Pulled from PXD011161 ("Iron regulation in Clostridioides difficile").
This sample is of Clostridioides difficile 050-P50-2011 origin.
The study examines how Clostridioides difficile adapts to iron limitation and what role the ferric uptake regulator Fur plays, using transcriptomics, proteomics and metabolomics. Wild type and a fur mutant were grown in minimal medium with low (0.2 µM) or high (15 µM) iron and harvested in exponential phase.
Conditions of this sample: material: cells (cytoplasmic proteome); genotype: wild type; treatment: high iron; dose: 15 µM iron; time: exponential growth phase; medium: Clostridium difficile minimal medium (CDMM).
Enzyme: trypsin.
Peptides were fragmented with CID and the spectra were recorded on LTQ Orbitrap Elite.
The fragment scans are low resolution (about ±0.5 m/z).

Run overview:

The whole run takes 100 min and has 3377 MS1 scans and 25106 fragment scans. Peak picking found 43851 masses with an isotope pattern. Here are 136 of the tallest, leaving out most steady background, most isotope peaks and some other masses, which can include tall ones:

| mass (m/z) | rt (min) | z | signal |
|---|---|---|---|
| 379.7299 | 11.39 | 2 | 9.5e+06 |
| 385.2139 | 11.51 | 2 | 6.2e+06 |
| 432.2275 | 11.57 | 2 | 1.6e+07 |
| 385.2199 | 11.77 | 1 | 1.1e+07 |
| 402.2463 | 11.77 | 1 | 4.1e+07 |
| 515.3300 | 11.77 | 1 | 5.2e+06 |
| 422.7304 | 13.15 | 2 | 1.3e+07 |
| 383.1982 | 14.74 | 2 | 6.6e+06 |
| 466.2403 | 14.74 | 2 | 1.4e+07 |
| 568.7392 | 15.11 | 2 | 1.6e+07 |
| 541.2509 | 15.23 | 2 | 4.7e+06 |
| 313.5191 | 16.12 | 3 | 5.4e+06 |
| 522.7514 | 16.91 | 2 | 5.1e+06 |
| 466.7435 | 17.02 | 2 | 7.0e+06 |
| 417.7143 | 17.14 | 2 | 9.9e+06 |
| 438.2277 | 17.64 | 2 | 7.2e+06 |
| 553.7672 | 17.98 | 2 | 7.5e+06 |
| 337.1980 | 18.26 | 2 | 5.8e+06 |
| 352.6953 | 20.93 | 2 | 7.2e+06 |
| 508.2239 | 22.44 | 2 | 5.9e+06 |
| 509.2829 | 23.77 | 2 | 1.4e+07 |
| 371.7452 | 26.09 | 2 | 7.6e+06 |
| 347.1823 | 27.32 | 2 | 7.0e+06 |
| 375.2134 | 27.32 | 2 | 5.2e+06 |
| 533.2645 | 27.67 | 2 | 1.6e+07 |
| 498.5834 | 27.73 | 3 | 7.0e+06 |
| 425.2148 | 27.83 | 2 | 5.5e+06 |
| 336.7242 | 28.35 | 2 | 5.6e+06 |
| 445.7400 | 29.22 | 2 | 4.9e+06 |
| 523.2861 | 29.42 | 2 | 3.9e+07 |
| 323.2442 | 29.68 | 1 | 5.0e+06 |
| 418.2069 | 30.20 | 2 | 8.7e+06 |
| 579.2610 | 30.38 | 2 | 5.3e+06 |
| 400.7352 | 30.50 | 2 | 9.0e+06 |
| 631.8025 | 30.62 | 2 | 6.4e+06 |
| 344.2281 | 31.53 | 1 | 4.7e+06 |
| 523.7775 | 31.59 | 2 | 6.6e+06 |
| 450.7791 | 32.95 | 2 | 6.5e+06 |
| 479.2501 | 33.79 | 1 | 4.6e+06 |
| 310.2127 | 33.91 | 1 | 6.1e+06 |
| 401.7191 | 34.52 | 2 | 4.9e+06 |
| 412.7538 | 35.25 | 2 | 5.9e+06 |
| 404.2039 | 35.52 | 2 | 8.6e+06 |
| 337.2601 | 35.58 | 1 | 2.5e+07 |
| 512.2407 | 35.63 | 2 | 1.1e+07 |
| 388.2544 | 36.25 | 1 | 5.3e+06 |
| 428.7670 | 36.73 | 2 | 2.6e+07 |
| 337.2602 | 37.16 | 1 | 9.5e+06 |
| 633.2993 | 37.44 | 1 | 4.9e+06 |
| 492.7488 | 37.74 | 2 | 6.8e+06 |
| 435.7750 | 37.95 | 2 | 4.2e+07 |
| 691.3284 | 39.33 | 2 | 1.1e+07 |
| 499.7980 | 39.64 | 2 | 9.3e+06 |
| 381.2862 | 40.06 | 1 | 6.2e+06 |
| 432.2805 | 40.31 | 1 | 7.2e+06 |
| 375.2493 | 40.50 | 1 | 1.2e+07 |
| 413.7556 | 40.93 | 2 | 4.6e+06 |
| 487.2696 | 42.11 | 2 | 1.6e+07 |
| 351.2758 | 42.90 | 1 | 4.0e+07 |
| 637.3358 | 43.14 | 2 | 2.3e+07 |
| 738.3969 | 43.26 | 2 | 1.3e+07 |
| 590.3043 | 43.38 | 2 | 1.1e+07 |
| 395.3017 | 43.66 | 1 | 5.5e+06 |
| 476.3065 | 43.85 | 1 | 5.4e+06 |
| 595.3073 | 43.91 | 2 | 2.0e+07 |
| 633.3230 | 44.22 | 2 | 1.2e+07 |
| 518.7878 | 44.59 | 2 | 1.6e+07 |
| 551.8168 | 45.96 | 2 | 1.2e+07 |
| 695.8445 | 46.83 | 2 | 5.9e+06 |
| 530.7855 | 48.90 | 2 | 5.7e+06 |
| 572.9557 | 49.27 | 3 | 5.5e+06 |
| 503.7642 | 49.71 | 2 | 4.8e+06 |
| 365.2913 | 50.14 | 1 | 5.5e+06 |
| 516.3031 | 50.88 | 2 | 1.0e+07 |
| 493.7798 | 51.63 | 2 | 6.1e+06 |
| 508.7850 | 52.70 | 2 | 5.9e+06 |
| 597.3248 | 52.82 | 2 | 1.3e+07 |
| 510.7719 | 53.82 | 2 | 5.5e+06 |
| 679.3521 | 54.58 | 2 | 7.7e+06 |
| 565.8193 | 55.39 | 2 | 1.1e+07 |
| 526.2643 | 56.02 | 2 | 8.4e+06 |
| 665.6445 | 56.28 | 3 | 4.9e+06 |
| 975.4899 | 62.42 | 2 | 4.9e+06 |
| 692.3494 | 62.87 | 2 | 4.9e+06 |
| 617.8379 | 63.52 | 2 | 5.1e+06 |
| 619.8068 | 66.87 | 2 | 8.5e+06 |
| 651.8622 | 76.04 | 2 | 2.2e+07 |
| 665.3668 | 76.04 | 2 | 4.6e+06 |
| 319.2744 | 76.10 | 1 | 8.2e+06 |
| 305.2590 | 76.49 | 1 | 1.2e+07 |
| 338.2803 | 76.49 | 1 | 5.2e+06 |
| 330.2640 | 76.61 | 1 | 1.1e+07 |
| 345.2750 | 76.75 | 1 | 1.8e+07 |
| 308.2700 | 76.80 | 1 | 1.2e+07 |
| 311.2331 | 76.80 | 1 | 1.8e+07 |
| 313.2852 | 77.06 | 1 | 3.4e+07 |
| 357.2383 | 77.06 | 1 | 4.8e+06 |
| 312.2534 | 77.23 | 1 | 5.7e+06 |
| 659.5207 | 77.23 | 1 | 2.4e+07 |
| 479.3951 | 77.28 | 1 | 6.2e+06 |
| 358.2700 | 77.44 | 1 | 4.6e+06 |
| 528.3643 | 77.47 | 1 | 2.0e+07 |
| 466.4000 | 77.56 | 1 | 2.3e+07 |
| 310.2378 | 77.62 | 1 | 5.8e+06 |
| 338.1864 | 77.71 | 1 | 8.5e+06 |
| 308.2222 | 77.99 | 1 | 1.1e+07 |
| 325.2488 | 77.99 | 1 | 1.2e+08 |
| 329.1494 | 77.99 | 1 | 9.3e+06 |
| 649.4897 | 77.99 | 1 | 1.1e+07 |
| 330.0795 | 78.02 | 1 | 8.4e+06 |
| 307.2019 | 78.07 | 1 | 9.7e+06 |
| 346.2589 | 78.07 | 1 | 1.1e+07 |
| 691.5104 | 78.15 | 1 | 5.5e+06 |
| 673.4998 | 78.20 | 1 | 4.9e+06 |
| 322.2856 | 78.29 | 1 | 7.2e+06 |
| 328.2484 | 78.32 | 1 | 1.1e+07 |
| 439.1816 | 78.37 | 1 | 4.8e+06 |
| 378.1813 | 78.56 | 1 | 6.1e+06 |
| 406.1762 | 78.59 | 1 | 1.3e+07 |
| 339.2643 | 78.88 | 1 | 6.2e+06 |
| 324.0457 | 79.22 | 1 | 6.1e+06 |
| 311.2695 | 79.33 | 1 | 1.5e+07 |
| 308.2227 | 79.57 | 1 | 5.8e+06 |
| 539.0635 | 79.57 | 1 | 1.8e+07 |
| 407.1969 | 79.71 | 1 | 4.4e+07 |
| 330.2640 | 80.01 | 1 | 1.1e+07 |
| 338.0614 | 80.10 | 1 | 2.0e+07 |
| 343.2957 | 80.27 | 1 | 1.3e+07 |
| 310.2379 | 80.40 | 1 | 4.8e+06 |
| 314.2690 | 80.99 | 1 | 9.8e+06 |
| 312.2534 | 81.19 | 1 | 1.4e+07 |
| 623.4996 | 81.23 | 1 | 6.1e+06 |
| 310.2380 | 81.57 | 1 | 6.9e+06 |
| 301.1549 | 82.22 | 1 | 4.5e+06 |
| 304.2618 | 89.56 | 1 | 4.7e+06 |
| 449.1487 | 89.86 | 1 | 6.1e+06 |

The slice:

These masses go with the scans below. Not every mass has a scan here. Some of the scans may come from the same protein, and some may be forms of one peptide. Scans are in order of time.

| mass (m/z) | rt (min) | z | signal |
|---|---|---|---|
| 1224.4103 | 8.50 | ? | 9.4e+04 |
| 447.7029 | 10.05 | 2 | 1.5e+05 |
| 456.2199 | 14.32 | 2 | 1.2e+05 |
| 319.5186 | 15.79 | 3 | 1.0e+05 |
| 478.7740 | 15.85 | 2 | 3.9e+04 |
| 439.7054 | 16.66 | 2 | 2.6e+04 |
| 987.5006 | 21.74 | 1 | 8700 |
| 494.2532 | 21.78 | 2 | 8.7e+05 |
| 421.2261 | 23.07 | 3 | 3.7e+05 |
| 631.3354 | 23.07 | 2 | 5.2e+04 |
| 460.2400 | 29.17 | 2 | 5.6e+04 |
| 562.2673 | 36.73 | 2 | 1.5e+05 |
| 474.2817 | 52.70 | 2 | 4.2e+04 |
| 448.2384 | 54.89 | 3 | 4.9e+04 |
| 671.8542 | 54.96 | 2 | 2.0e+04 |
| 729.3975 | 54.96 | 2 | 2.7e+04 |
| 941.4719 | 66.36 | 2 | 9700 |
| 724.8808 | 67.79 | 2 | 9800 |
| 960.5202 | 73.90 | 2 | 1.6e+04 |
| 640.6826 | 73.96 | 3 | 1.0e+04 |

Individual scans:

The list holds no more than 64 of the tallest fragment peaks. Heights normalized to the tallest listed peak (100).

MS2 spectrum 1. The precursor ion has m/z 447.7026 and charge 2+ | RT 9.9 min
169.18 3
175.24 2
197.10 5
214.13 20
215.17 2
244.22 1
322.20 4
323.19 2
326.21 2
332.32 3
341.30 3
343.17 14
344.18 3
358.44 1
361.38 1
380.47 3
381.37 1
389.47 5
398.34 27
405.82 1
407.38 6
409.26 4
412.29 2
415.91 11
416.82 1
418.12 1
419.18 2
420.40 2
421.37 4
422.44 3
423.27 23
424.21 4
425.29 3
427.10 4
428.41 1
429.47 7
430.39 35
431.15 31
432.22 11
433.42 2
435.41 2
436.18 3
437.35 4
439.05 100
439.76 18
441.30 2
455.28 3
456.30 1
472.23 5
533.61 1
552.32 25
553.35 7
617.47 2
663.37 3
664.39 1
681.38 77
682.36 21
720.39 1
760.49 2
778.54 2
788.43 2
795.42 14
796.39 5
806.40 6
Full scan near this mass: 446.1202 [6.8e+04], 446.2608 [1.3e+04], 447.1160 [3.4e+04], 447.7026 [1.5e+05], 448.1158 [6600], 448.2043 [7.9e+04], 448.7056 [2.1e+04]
Candidate: VNEETM(ox)R (0.99)
Source protein: ABC transporter permease subunit (KRQ00_003661, A0A9P3YT40)
Annotated peaks: 439.05 [parent-H2O++], 681.38 [y5+], 398.34 [y6++], 552.32 [y4+], 423.27 [y3+], 682.36 [y5+ isotope], 214.13 [b2+], 343.17 [b3+], 795.42 [y6+], 553.35 [y4+ isotope], 197.10 [b2-NH3+], 796.39 [y6+ isotope], 472.23 [b4+], 322.20 [y2+], 424.21 [y3+ isotope], 341.30 [y5++], 455.28 [b4-NH3+], 663.37 [y5-H2O+], 175.24 [y1+], 326.21 [b3-NH3+], 456.30 [b4-NH3+ isotope]

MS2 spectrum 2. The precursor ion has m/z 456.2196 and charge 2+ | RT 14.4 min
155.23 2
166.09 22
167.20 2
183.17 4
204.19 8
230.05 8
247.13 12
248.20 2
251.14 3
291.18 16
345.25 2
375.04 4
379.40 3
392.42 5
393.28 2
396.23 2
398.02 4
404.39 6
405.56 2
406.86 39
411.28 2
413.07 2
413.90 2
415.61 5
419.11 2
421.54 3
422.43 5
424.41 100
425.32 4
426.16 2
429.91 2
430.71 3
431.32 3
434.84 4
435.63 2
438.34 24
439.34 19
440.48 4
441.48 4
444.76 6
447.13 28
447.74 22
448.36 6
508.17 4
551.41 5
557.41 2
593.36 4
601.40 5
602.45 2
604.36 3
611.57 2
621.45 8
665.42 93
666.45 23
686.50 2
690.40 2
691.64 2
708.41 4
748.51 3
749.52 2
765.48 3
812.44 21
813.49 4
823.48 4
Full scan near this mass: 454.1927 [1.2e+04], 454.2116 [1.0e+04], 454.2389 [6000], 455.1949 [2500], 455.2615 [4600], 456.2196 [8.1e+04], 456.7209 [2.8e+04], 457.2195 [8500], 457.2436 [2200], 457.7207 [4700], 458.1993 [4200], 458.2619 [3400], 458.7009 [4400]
Candidate: VM(ox)NM(ox)LSGK (0.99)
Source protein: ABC transporter permease subunit (KRQ00_003661, A0A9P3YT40)
Annotated peaks: 665.42 [y6+], 406.86 [y7++], 447.13 [parent-H2O++], 666.45 [y6+ isotope], 812.44 [y7+], 291.18 [y3+], 247.13 [b2+], 204.19 [y2+], 621.45 [b5+], 404.39 [y4+], 551.41 [y5+], 813.49 [y7+ isotope], 508.17 [b4+], 708.41 [b6+], 593.36 [a5+], 604.36 [b5-NH3+], 765.48 [b7+], 690.40 [b6-H2O+], 405.56 [y4+ isotope]

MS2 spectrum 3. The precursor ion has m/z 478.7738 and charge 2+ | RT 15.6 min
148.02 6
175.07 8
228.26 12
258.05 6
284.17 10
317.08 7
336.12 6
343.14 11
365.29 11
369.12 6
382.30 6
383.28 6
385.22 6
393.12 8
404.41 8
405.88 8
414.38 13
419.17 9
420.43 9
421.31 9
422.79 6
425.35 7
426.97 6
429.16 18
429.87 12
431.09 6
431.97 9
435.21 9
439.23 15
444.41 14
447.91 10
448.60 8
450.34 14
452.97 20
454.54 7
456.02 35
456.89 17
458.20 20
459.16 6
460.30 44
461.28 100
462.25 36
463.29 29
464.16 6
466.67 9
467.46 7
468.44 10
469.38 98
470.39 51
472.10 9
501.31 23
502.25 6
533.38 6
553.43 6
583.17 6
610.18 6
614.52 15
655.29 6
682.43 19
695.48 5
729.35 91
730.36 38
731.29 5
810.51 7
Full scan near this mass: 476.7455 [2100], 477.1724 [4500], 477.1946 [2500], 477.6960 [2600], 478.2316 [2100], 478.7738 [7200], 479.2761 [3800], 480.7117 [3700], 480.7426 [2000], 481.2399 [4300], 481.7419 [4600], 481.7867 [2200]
Candidate: VKDLPEQK (0.99)
Source protein: Sodium/glutamate symporter (SAMEA3375112_00015, A0A9X8RFB1)
Annotated peaks: 469.38 [parent-H2O++], 729.35 [y6+], 730.36 [y6+ isotope], 501.31 [y4+], 682.43 [b6+], 439.23 [b4-NH3+], 614.52 [y5+], 228.26 [b2+], 343.14 [b3+], 365.29 [y6++], 405.88 [b7++], 404.41 [y3+], 810.51 [b7+], 502.25 [y4+ isotope], 553.43 [b5+]

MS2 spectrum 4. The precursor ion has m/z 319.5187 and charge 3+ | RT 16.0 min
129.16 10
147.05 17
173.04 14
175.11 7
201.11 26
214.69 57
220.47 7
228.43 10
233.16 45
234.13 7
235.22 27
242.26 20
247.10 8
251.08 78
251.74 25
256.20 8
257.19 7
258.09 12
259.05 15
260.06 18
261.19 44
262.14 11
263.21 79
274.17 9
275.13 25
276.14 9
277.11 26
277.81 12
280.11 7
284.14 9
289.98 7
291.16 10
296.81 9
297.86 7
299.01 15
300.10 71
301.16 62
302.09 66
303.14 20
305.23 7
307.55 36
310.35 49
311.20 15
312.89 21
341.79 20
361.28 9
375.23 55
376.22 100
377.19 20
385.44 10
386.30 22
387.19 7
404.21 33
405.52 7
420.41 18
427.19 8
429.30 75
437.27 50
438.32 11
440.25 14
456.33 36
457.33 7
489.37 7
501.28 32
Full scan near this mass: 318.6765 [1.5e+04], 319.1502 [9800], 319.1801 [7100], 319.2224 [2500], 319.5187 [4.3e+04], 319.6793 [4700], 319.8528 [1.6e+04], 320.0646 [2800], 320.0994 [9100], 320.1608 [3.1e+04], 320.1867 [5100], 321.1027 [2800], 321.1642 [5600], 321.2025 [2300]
Candidate: VKDLPEQK (0.99)
Source protein: Sodium/glutamate symporter (SAMEA3375112_00015, A0A9X8RFB1)
Annotated peaks: 251.08 [y4++], 429.30 [y7++], 456.33 [b4+], 307.55 [y5++], 404.21 [y3+], 501.28 [y4+], 277.11 [b5++], 275.13 [y2+], 341.79 [b6++], 147.05 [y1+], 457.33 [b4+ isotope]

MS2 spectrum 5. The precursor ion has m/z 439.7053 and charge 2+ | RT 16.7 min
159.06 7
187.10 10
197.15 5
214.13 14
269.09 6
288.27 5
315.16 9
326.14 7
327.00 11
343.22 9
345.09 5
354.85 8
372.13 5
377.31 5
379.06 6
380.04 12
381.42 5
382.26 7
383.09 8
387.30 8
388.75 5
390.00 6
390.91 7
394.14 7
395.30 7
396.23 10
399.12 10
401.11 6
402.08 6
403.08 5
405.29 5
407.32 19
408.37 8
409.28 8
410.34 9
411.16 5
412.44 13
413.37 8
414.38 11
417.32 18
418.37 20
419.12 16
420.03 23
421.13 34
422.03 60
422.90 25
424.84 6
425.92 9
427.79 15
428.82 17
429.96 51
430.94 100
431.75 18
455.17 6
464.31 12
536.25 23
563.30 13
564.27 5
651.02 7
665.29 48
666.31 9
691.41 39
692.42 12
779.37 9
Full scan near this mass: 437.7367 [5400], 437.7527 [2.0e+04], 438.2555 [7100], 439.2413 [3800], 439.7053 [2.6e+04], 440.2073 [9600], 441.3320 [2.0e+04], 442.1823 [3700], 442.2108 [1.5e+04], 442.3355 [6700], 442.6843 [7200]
Compared with scan 1, the neutral mass is about 15.99 Da lighter. Recurring here: scan 1's b2+ and b3+. Shifted by that mass: scan 1's y3+ to 407.32, y4+ to 536.25, y5+ to 665.29, y6+ to 779.37.
Candidate: VNEETMR (0.90)
Source protein: ABC transporter permease subunit (KRQ00_003661, A0A9P3YT40)
Annotated peaks: 430.94 [parent-H2O++], 665.29 [y5+], 536.25 [y4+], 407.32 [y3+], 214.13 [b2+], 666.31 [y5+ isotope], 343.22 [b3+], 779.37 [y6+], 315.16 [a3+], 326.14 [b3-NH3+], 455.17 [b4-NH3+], 197.15 [b2-NH3+]

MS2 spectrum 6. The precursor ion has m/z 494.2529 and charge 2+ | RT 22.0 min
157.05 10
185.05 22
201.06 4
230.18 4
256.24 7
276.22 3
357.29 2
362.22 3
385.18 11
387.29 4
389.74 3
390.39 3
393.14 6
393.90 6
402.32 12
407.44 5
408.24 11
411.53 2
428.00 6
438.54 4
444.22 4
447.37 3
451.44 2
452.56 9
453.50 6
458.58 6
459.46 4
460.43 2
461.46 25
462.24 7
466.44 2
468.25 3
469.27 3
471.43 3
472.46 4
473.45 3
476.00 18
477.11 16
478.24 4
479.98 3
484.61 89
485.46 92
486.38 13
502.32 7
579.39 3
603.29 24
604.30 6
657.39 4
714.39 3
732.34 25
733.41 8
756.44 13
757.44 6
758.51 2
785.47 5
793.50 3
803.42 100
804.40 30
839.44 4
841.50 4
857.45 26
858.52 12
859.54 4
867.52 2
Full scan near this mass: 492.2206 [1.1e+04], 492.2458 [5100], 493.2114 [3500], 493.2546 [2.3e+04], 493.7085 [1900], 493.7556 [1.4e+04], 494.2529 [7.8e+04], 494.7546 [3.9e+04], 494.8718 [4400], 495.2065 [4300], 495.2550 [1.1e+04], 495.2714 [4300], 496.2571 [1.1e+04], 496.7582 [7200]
Candidate: ALAETPEEK (0.99)
Source protein: Sodium/glutamate symporter (SAMEA3375112_00015, A0A9X8RFB1)
Annotated peaks: 803.42 [y7+], 485.46 [parent-H2O++], 804.40 [y7+ isotope], 732.34 [y6+], 603.29 [y5+], 185.05 [b2+], 402.32 [y7++], 385.18 [b4+], 157.05 [a2+], 733.41 [y6+ isotope], 502.32 [y4+], 256.24 [b3+], 604.30 [y5+ isotope], 785.47 [y7-H2O+], 841.50 [b8+], 387.29 [y3-H2O+], 714.39 [y6-H2O+], 468.25 [b5-H2O+], 276.22 [y2+]

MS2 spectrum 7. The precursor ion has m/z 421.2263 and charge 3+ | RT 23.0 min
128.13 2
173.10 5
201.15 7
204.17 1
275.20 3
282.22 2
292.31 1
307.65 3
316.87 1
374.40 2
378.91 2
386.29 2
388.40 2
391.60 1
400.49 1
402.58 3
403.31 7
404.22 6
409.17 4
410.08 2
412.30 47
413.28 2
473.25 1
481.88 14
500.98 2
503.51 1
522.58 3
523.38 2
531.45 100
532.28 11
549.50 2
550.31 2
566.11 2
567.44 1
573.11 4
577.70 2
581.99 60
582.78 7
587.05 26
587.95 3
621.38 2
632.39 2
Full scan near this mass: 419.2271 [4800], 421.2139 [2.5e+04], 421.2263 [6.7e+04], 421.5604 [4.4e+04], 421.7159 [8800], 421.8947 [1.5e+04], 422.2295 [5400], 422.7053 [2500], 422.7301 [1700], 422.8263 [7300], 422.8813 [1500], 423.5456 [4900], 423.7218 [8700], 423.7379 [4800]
Candidate: VTVNTDEEKVK (0.99)
Source protein: Sodium/glutamate symporter (SAMEA3375112_00015, A0A9X8RFB1)
Annotated peaks: 531.45 [y9++], 581.99 [y10++], 481.88 [y8++], 201.15 [b2+], 173.10 [a2+], 282.22 [b3-H2O+]

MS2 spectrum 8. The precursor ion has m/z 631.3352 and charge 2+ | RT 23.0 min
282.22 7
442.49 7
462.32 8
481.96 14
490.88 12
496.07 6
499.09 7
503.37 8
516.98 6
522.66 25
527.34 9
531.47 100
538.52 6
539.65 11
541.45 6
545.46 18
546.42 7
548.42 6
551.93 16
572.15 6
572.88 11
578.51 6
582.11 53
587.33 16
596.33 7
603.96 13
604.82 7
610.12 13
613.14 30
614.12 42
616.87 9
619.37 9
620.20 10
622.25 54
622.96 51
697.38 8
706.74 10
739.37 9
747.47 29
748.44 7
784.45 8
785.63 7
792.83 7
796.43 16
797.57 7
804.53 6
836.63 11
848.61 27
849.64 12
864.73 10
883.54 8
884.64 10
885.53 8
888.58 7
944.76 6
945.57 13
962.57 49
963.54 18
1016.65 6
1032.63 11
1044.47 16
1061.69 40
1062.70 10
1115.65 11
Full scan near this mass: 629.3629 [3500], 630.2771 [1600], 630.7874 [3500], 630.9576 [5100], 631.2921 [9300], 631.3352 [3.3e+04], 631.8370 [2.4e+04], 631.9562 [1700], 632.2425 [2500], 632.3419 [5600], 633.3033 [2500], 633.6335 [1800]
Same neutral mass as scan 7, in a different charge state and at about the same time. Recurring here: that scan's y8++, y9++ and y10++.
Candidate: VTVNTDEEKVK (0.99)
Source protein: Sodium/glutamate symporter (SAMEA3375112_00015, A0A9X8RFB1)
Annotated peaks: 531.47 [y9++], 622.25 [parent-H2O++], 582.11 [y10++], 962.57 [y8+], 1061.69 [y9+], 747.47 [y6+], 848.61 [y7+], 963.54 [y8+ isotope], 481.96 [y8++], 945.57 [y8-NH3+], 849.64 [y7+ isotope], 1115.65 [b10+], 1062.70 [y9+ isotope], 503.37 [y4+], 888.58 [b8+], 748.44 [y6+ isotope], 282.22 [b3-H2O+], 1016.65 [b9+]

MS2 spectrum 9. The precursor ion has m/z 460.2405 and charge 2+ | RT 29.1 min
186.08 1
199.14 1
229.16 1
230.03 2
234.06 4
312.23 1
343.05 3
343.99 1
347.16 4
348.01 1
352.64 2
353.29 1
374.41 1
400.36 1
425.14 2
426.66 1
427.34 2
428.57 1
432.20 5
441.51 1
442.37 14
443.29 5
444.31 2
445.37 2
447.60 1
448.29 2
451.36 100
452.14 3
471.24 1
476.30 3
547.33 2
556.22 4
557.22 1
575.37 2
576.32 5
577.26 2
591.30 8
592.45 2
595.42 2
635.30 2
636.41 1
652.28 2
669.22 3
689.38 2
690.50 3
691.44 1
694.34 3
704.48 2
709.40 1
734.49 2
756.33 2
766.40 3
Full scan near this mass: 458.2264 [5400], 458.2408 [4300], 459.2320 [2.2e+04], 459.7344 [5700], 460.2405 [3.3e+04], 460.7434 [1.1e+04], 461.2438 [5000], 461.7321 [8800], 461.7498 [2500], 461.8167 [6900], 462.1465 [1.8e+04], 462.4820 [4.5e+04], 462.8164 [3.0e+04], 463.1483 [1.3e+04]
Candidate: QSIDELSK (0.90)
Source protein: DUF445 family protein (KRQ00_003355, A0A9P4DAT1)
Annotated peaks: 451.36 [parent-H2O++], 591.30 [y5+], 347.16 [y3+], 556.22 [b5-NH3+], 234.06 [y2+], 476.30 [y4+], 669.22 [b6-NH3+], 427.34 [b4-NH3+], 756.33 [b7-NH3+], 704.48 [y6+], 592.45 [y5+ isotope], 557.22 [b5-NH3+ isotope]

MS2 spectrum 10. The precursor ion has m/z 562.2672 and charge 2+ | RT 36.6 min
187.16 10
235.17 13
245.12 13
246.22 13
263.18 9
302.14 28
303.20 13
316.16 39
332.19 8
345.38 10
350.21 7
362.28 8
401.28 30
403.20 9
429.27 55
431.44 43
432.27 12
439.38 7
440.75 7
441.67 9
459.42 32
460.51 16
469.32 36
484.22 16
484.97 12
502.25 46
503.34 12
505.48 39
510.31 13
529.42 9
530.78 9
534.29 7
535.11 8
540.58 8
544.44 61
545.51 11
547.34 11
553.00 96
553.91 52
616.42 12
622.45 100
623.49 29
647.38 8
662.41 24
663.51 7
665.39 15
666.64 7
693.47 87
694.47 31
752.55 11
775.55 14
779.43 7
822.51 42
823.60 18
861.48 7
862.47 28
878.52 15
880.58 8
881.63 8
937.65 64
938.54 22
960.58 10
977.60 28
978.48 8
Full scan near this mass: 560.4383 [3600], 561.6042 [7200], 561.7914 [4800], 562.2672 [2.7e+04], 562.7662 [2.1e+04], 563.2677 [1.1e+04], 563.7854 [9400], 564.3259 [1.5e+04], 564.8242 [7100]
Candidate: DADEAYNVVK (0.99)
Source protein: ABC transporter permease subunit (KRQ00_003661, A0A9P3YT40)
Annotated peaks: 622.45 [y5+], 553.00 [parent-H2O++], 693.47 [y6+], 937.65 [y8+], 502.25 [b5+], 822.51 [y7+], 469.32 [y8++], 459.42 [y4+], 694.47 [y6+ isotope], 623.49 [y5+ isotope], 977.60 [b9+], 302.14 [b3+], 938.54 [y8+ isotope], 823.60 [y7+ isotope], 484.22 [b5-H2O+], 665.39 [b6+], 878.52 [b8+], 246.22 [y2+], 503.34 [b5+ isotope], 187.16 [b2+], 345.38 [y3+], 403.20 [a4+], 647.38 [b6-H2O+], 978.48 [b9+ isotope], 779.43 [b7+], 861.48 [b8-NH3+]

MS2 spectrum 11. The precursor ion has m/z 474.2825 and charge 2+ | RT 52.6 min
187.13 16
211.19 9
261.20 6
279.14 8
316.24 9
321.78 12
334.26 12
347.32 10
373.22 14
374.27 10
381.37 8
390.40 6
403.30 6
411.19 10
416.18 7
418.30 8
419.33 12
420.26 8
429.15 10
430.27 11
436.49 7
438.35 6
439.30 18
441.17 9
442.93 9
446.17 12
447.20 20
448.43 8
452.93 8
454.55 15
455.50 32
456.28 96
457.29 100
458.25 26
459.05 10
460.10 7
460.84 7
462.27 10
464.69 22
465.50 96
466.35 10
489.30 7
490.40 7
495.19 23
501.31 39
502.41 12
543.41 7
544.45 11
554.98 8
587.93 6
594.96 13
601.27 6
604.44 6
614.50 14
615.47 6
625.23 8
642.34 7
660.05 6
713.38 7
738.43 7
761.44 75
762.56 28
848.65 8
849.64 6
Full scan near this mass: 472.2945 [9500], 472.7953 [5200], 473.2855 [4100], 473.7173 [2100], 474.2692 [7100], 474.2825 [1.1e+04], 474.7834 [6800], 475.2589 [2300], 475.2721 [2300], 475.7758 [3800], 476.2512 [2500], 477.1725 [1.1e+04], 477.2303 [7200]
Candidate: VSFIPSGIK (0.95)
Source protein: DUF445 family protein (KRQ00_003355, A0A9P4DAT1)
Annotated peaks: 465.50 [parent-H2O++], 761.44 [y7+], 501.31 [y5+], 762.56 [y7+ isotope], 447.20 [b4+], 187.13 [b2+], 614.50 [y6+], 502.41 [y5+ isotope], 334.26 [b3+], 544.45 [b5+], 429.15 [b4-H2O+], 316.24 [b3-H2O+], 381.37 [y7++], 848.65 [y8+], 615.47 [y6+ isotope]

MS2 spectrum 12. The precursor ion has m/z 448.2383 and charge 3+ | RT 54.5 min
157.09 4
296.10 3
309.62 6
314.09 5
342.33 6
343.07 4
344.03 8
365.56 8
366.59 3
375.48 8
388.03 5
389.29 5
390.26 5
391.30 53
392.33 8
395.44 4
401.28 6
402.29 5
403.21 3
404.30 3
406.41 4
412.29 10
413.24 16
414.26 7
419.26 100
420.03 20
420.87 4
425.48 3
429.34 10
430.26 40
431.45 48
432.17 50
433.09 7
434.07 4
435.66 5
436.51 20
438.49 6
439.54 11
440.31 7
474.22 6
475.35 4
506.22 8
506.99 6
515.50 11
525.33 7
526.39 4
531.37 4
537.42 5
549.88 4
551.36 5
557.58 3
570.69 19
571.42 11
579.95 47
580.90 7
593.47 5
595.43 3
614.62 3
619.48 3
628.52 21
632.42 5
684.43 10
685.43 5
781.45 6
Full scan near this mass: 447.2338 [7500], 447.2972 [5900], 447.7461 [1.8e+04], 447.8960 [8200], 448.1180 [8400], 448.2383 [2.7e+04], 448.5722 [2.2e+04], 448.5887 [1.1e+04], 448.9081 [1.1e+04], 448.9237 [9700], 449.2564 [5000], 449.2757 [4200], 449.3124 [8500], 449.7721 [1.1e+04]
Candidate: SPEEVAHSFLVK (0.98)
Source protein: ABC transporter permease subunit (KRQ00_003661, A0A9P3YT40)
Annotated peaks: 419.26 [b8++], 579.95 [y10++], 628.52 [y11++], 515.50 [y9++], 506.22 [y4+], 365.56 [y6++], 401.28 [y7++], 314.09 [b3+], 593.47 [y5+], 157.09 [a2+]

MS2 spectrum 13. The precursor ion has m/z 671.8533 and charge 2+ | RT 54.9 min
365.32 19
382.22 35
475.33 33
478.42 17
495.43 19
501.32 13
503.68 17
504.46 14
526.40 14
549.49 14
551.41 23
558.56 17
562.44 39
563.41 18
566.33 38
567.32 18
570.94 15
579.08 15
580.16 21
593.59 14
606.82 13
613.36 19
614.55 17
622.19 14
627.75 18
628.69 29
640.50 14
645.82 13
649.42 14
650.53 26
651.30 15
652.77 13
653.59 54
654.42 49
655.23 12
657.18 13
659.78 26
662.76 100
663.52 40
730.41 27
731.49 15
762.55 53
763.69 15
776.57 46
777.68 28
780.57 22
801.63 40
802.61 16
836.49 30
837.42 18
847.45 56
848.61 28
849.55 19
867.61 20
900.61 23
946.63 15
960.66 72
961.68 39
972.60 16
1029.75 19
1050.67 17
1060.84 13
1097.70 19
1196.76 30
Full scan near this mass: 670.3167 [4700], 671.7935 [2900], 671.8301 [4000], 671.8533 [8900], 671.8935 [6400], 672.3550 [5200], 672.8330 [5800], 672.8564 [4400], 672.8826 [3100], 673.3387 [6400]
The same neutral mass as scan 12, at another charge and at about the same time. Shared peaks include scan 12's y5+, y10++ and y11++.
Candidate: SPEEVAHSFLVK (0.99)
Source protein: ABC transporter permease subunit (KRQ00_003661, A0A9P3YT40)
Annotated peaks: 662.76 [parent-H2O++], 801.63 [y7+], 1196.76 [b11+], 628.69 [y11++], 730.41 [y6+], 900.61 [y8+], 580.16 [y10++], 613.36 [b6+], 1097.70 [b10+], 1029.75 [y9+], 802.61 [y7+ isotope], 731.49 [y6+ isotope], 593.59 [y5+]

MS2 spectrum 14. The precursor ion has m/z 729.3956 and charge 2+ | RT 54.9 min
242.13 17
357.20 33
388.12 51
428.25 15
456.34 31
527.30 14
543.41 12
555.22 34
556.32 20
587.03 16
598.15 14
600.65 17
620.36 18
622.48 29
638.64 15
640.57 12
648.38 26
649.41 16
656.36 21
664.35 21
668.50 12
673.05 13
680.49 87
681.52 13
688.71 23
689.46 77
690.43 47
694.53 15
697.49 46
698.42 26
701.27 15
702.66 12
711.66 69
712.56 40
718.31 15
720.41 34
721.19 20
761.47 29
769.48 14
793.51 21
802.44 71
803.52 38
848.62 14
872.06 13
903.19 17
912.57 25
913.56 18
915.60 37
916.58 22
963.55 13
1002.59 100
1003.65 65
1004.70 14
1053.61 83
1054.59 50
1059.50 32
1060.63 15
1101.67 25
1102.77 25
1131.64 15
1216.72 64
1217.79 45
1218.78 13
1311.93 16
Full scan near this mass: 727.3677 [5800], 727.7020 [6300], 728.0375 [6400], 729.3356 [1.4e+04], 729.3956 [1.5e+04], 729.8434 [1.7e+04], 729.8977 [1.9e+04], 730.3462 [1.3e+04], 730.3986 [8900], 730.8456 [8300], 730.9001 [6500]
Candidate: LQDVSLINEDAIK (0.99)
Source protein: PTS transporter subunit EIIC (KRQ00_003493, A0A9P3U3Y3)
Annotated peaks: 1002.59 [y9+], 689.46 [y6+], 802.44 [y7+], 1003.65 [y9+ isotope], 1216.72 [y11+], 1217.79 [y11+ isotope], 803.52 [y7+ isotope], 915.60 [y8+], 720.41 [parent-H2O++], 357.20 [b3+], 456.34 [b4+], 1101.67 [y10+], 916.58 [y8+ isotope], 656.36 [b6+], 242.13 [b2+], 428.25 [a4+ or y4-H2O+], 769.48 [b7+], 673.05 [y12++], 543.41 [b5+]

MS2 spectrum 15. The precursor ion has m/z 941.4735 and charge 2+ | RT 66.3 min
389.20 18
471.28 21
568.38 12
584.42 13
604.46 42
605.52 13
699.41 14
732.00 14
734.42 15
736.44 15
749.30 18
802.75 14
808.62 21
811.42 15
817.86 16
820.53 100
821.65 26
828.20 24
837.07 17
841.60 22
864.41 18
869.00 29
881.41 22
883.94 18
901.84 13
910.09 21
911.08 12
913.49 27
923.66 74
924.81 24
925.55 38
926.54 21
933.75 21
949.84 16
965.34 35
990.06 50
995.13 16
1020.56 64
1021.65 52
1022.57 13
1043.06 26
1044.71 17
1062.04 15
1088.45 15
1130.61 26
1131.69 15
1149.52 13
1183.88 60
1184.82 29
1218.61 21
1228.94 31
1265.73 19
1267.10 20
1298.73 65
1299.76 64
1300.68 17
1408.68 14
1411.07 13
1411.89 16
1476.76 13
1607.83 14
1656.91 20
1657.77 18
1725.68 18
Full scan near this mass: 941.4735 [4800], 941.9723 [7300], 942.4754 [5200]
Candidate: LIDELDYSLSETNIEK (0.99)
Source protein: Membrane protein (SAMEA1710456_01527, A0AAX3GYW6)
Annotated peaks: 820.53 [y7+], 1298.73 [y11+], 1020.56 [y9+], 1299.76 [y11+ isotope], 1183.88 [y10+], 1021.65 [y9+ isotope], 604.46 [y5+], 1184.82 [y10+ isotope], 821.65 [y7+ isotope], 471.28 [b4+], 389.20 [y3+], 1044.71 [b9-H2O+], 1411.89 [y12+], 699.41 [b6+], 605.52 [y5+ isotope], 584.42 [b5+], 1476.76 [b13-NH3+]

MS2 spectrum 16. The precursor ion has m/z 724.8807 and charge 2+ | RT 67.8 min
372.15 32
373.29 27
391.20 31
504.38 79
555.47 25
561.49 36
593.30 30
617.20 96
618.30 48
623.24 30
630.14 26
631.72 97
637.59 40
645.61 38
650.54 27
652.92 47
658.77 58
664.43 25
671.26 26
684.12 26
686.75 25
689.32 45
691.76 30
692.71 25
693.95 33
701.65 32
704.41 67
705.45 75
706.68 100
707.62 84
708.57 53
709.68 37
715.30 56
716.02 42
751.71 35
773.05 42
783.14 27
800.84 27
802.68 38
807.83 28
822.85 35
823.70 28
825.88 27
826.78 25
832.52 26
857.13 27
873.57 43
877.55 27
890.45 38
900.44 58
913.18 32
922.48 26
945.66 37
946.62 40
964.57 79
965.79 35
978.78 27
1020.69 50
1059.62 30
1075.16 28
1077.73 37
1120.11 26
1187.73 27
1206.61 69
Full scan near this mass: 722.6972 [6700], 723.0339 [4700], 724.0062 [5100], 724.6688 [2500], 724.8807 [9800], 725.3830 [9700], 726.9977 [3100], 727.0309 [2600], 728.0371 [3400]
Candidate: IEELSM(ox)LLIEDK (0.99)
Source protein: Membrane protein (SAMEA1710456_01527, A0AAX3GYW6)
Annotated peaks: 617.20 [y5+], 964.57 [y8+], 504.38 [y4+], 1206.61 [y10+], 618.30 [y5+ isotope], 716.02 [parent-H2O++], 945.66 [b8+], 1077.73 [y9+], 372.15 [b3+], 391.20 [y3+], 1059.62 [y9-H2O+], 877.55 [y7+], 1187.73 [b10+], 832.52 [b7+]

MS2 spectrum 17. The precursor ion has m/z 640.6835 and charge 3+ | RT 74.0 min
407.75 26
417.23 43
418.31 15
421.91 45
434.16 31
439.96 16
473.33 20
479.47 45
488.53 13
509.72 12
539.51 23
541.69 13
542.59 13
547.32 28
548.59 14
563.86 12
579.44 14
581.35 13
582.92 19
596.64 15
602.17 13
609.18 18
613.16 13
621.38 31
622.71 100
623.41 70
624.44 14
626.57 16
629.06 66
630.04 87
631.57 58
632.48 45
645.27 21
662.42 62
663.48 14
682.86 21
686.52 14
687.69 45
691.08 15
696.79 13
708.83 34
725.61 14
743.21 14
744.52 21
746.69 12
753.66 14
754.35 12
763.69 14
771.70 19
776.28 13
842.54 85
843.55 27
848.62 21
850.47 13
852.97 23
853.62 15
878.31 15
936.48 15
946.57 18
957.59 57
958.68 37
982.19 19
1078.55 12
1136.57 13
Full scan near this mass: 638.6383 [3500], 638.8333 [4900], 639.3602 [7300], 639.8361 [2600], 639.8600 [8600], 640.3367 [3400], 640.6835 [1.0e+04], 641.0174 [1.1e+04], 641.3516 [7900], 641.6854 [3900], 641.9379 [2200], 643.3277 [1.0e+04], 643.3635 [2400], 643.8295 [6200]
Candidate: NTYIGITSIDPVVLESAK (0.99)
Source protein: ABC transporter permease subunit (KRQ00_003661, A0A9P3YT40)
Annotated peaks: 630.04 [y12++], 842.54 [y8+], 629.06 [b12-H2O++], 662.42 [b6+], 957.59 [y9+], 687.69 [b13++], 421.91 [y8++], 479.47 [y9++], 958.68 [y9+ isotope], 434.16 [y4+], 547.32 [y5+], 843.55 [y8+ isotope], 852.97 [y16++], 473.33 [b9-H2O++], 771.70 [y15++], 579.44 [y11++ or b11-H2O++], 663.48 [b6+ isotope], 686.52 [y13++], 850.47 [b8+], 1078.55 [b10+]

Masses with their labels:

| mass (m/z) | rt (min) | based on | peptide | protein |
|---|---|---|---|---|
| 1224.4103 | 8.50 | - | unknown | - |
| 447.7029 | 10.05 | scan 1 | VNEETM(ox)R | ABC transporter permease subunit (A0A9P3YT40) |
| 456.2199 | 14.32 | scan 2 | VM(ox)NM(ox)LSGK | ABC transporter permease subunit (A0A9P3YT40) |
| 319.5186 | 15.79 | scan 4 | VKDLPEQK | Sodium/glutamate symporter (A0A9X8RFB1) |
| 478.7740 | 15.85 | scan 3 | VKDLPEQK | Sodium/glutamate symporter (A0A9X8RFB1) |
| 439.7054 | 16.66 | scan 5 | VNEETMR | ABC transporter permease subunit (A0A9P3YT40) |
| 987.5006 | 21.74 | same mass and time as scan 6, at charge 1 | ALAETPEEK | Sodium/glutamate symporter (A0A9X8RFB1) |
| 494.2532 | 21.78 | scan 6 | ALAETPEEK | Sodium/glutamate symporter (A0A9X8RFB1) |
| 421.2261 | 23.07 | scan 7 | VTVNTDEEKVK | Sodium/glutamate symporter (A0A9X8RFB1) |
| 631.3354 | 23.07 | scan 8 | VTVNTDEEKVK | Sodium/glutamate symporter (A0A9X8RFB1) |
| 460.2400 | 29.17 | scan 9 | QSIDELSK | DUF445 family protein (A0A9P4DAT1) |
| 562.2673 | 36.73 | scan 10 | DADEAYNVVK | ABC transporter permease subunit (A0A9P3YT40) |
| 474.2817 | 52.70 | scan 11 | VSFIPSGIK | DUF445 family protein (A0A9P4DAT1) |
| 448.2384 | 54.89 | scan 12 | SPEEVAHSFLVK | ABC transporter permease subunit (A0A9P3YT40) |
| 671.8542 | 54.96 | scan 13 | SPEEVAHSFLVK | ABC transporter permease subunit (A0A9P3YT40) |
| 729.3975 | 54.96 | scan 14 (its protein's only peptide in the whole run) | LQDVSLINEDAIK | PTS transporter subunit EIIC (A0A9P3U3Y3) (rests on one peptide) |
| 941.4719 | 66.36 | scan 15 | LIDELDYSLSETNIEK | Membrane protein (A0AAX3GYW6) |
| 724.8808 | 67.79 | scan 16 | IEELSM(ox)LLIEDK | Membrane protein (A0AAX3GYW6) |
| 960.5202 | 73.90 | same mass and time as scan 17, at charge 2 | NTYIGITSIDPVVLESAK | ABC transporter permease subunit (A0A9P3YT40) |
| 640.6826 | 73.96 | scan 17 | NTYIGITSIDPVVLESAK | ABC transporter permease subunit (A0A9P3YT40) |

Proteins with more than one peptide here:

- Scans 1, 2, 5, 10, 12, 13 and 17: 5 peptides of ABC transporter permease subunit (KRQ00_003661, A0A9P3YT40). These scans cover residues 99-116, 321-330, 474-488 and 500-511 of its 515 residues.
- Scans 3, 4, 6, 7 and 8: 3 peptides of Sodium/glutamate symporter (SAMEA3375112_00015, A0A9X8RFB1). These scans cover residues 183-199 and 353-361 of its 395 residues.
- Scans 9 and 11: 2 peptides of DUF445 family protein (KRQ00_003355, A0A9P4DAT1). These scans cover residues 103-111 and 128-135 of its 200 residues.
- Scans 15 and 16: 2 peptides of Membrane protein (SAMEA1710456_01527, A0AAX3GYW6). These scans cover residues 160-171 and 197-212 of its 289 residues.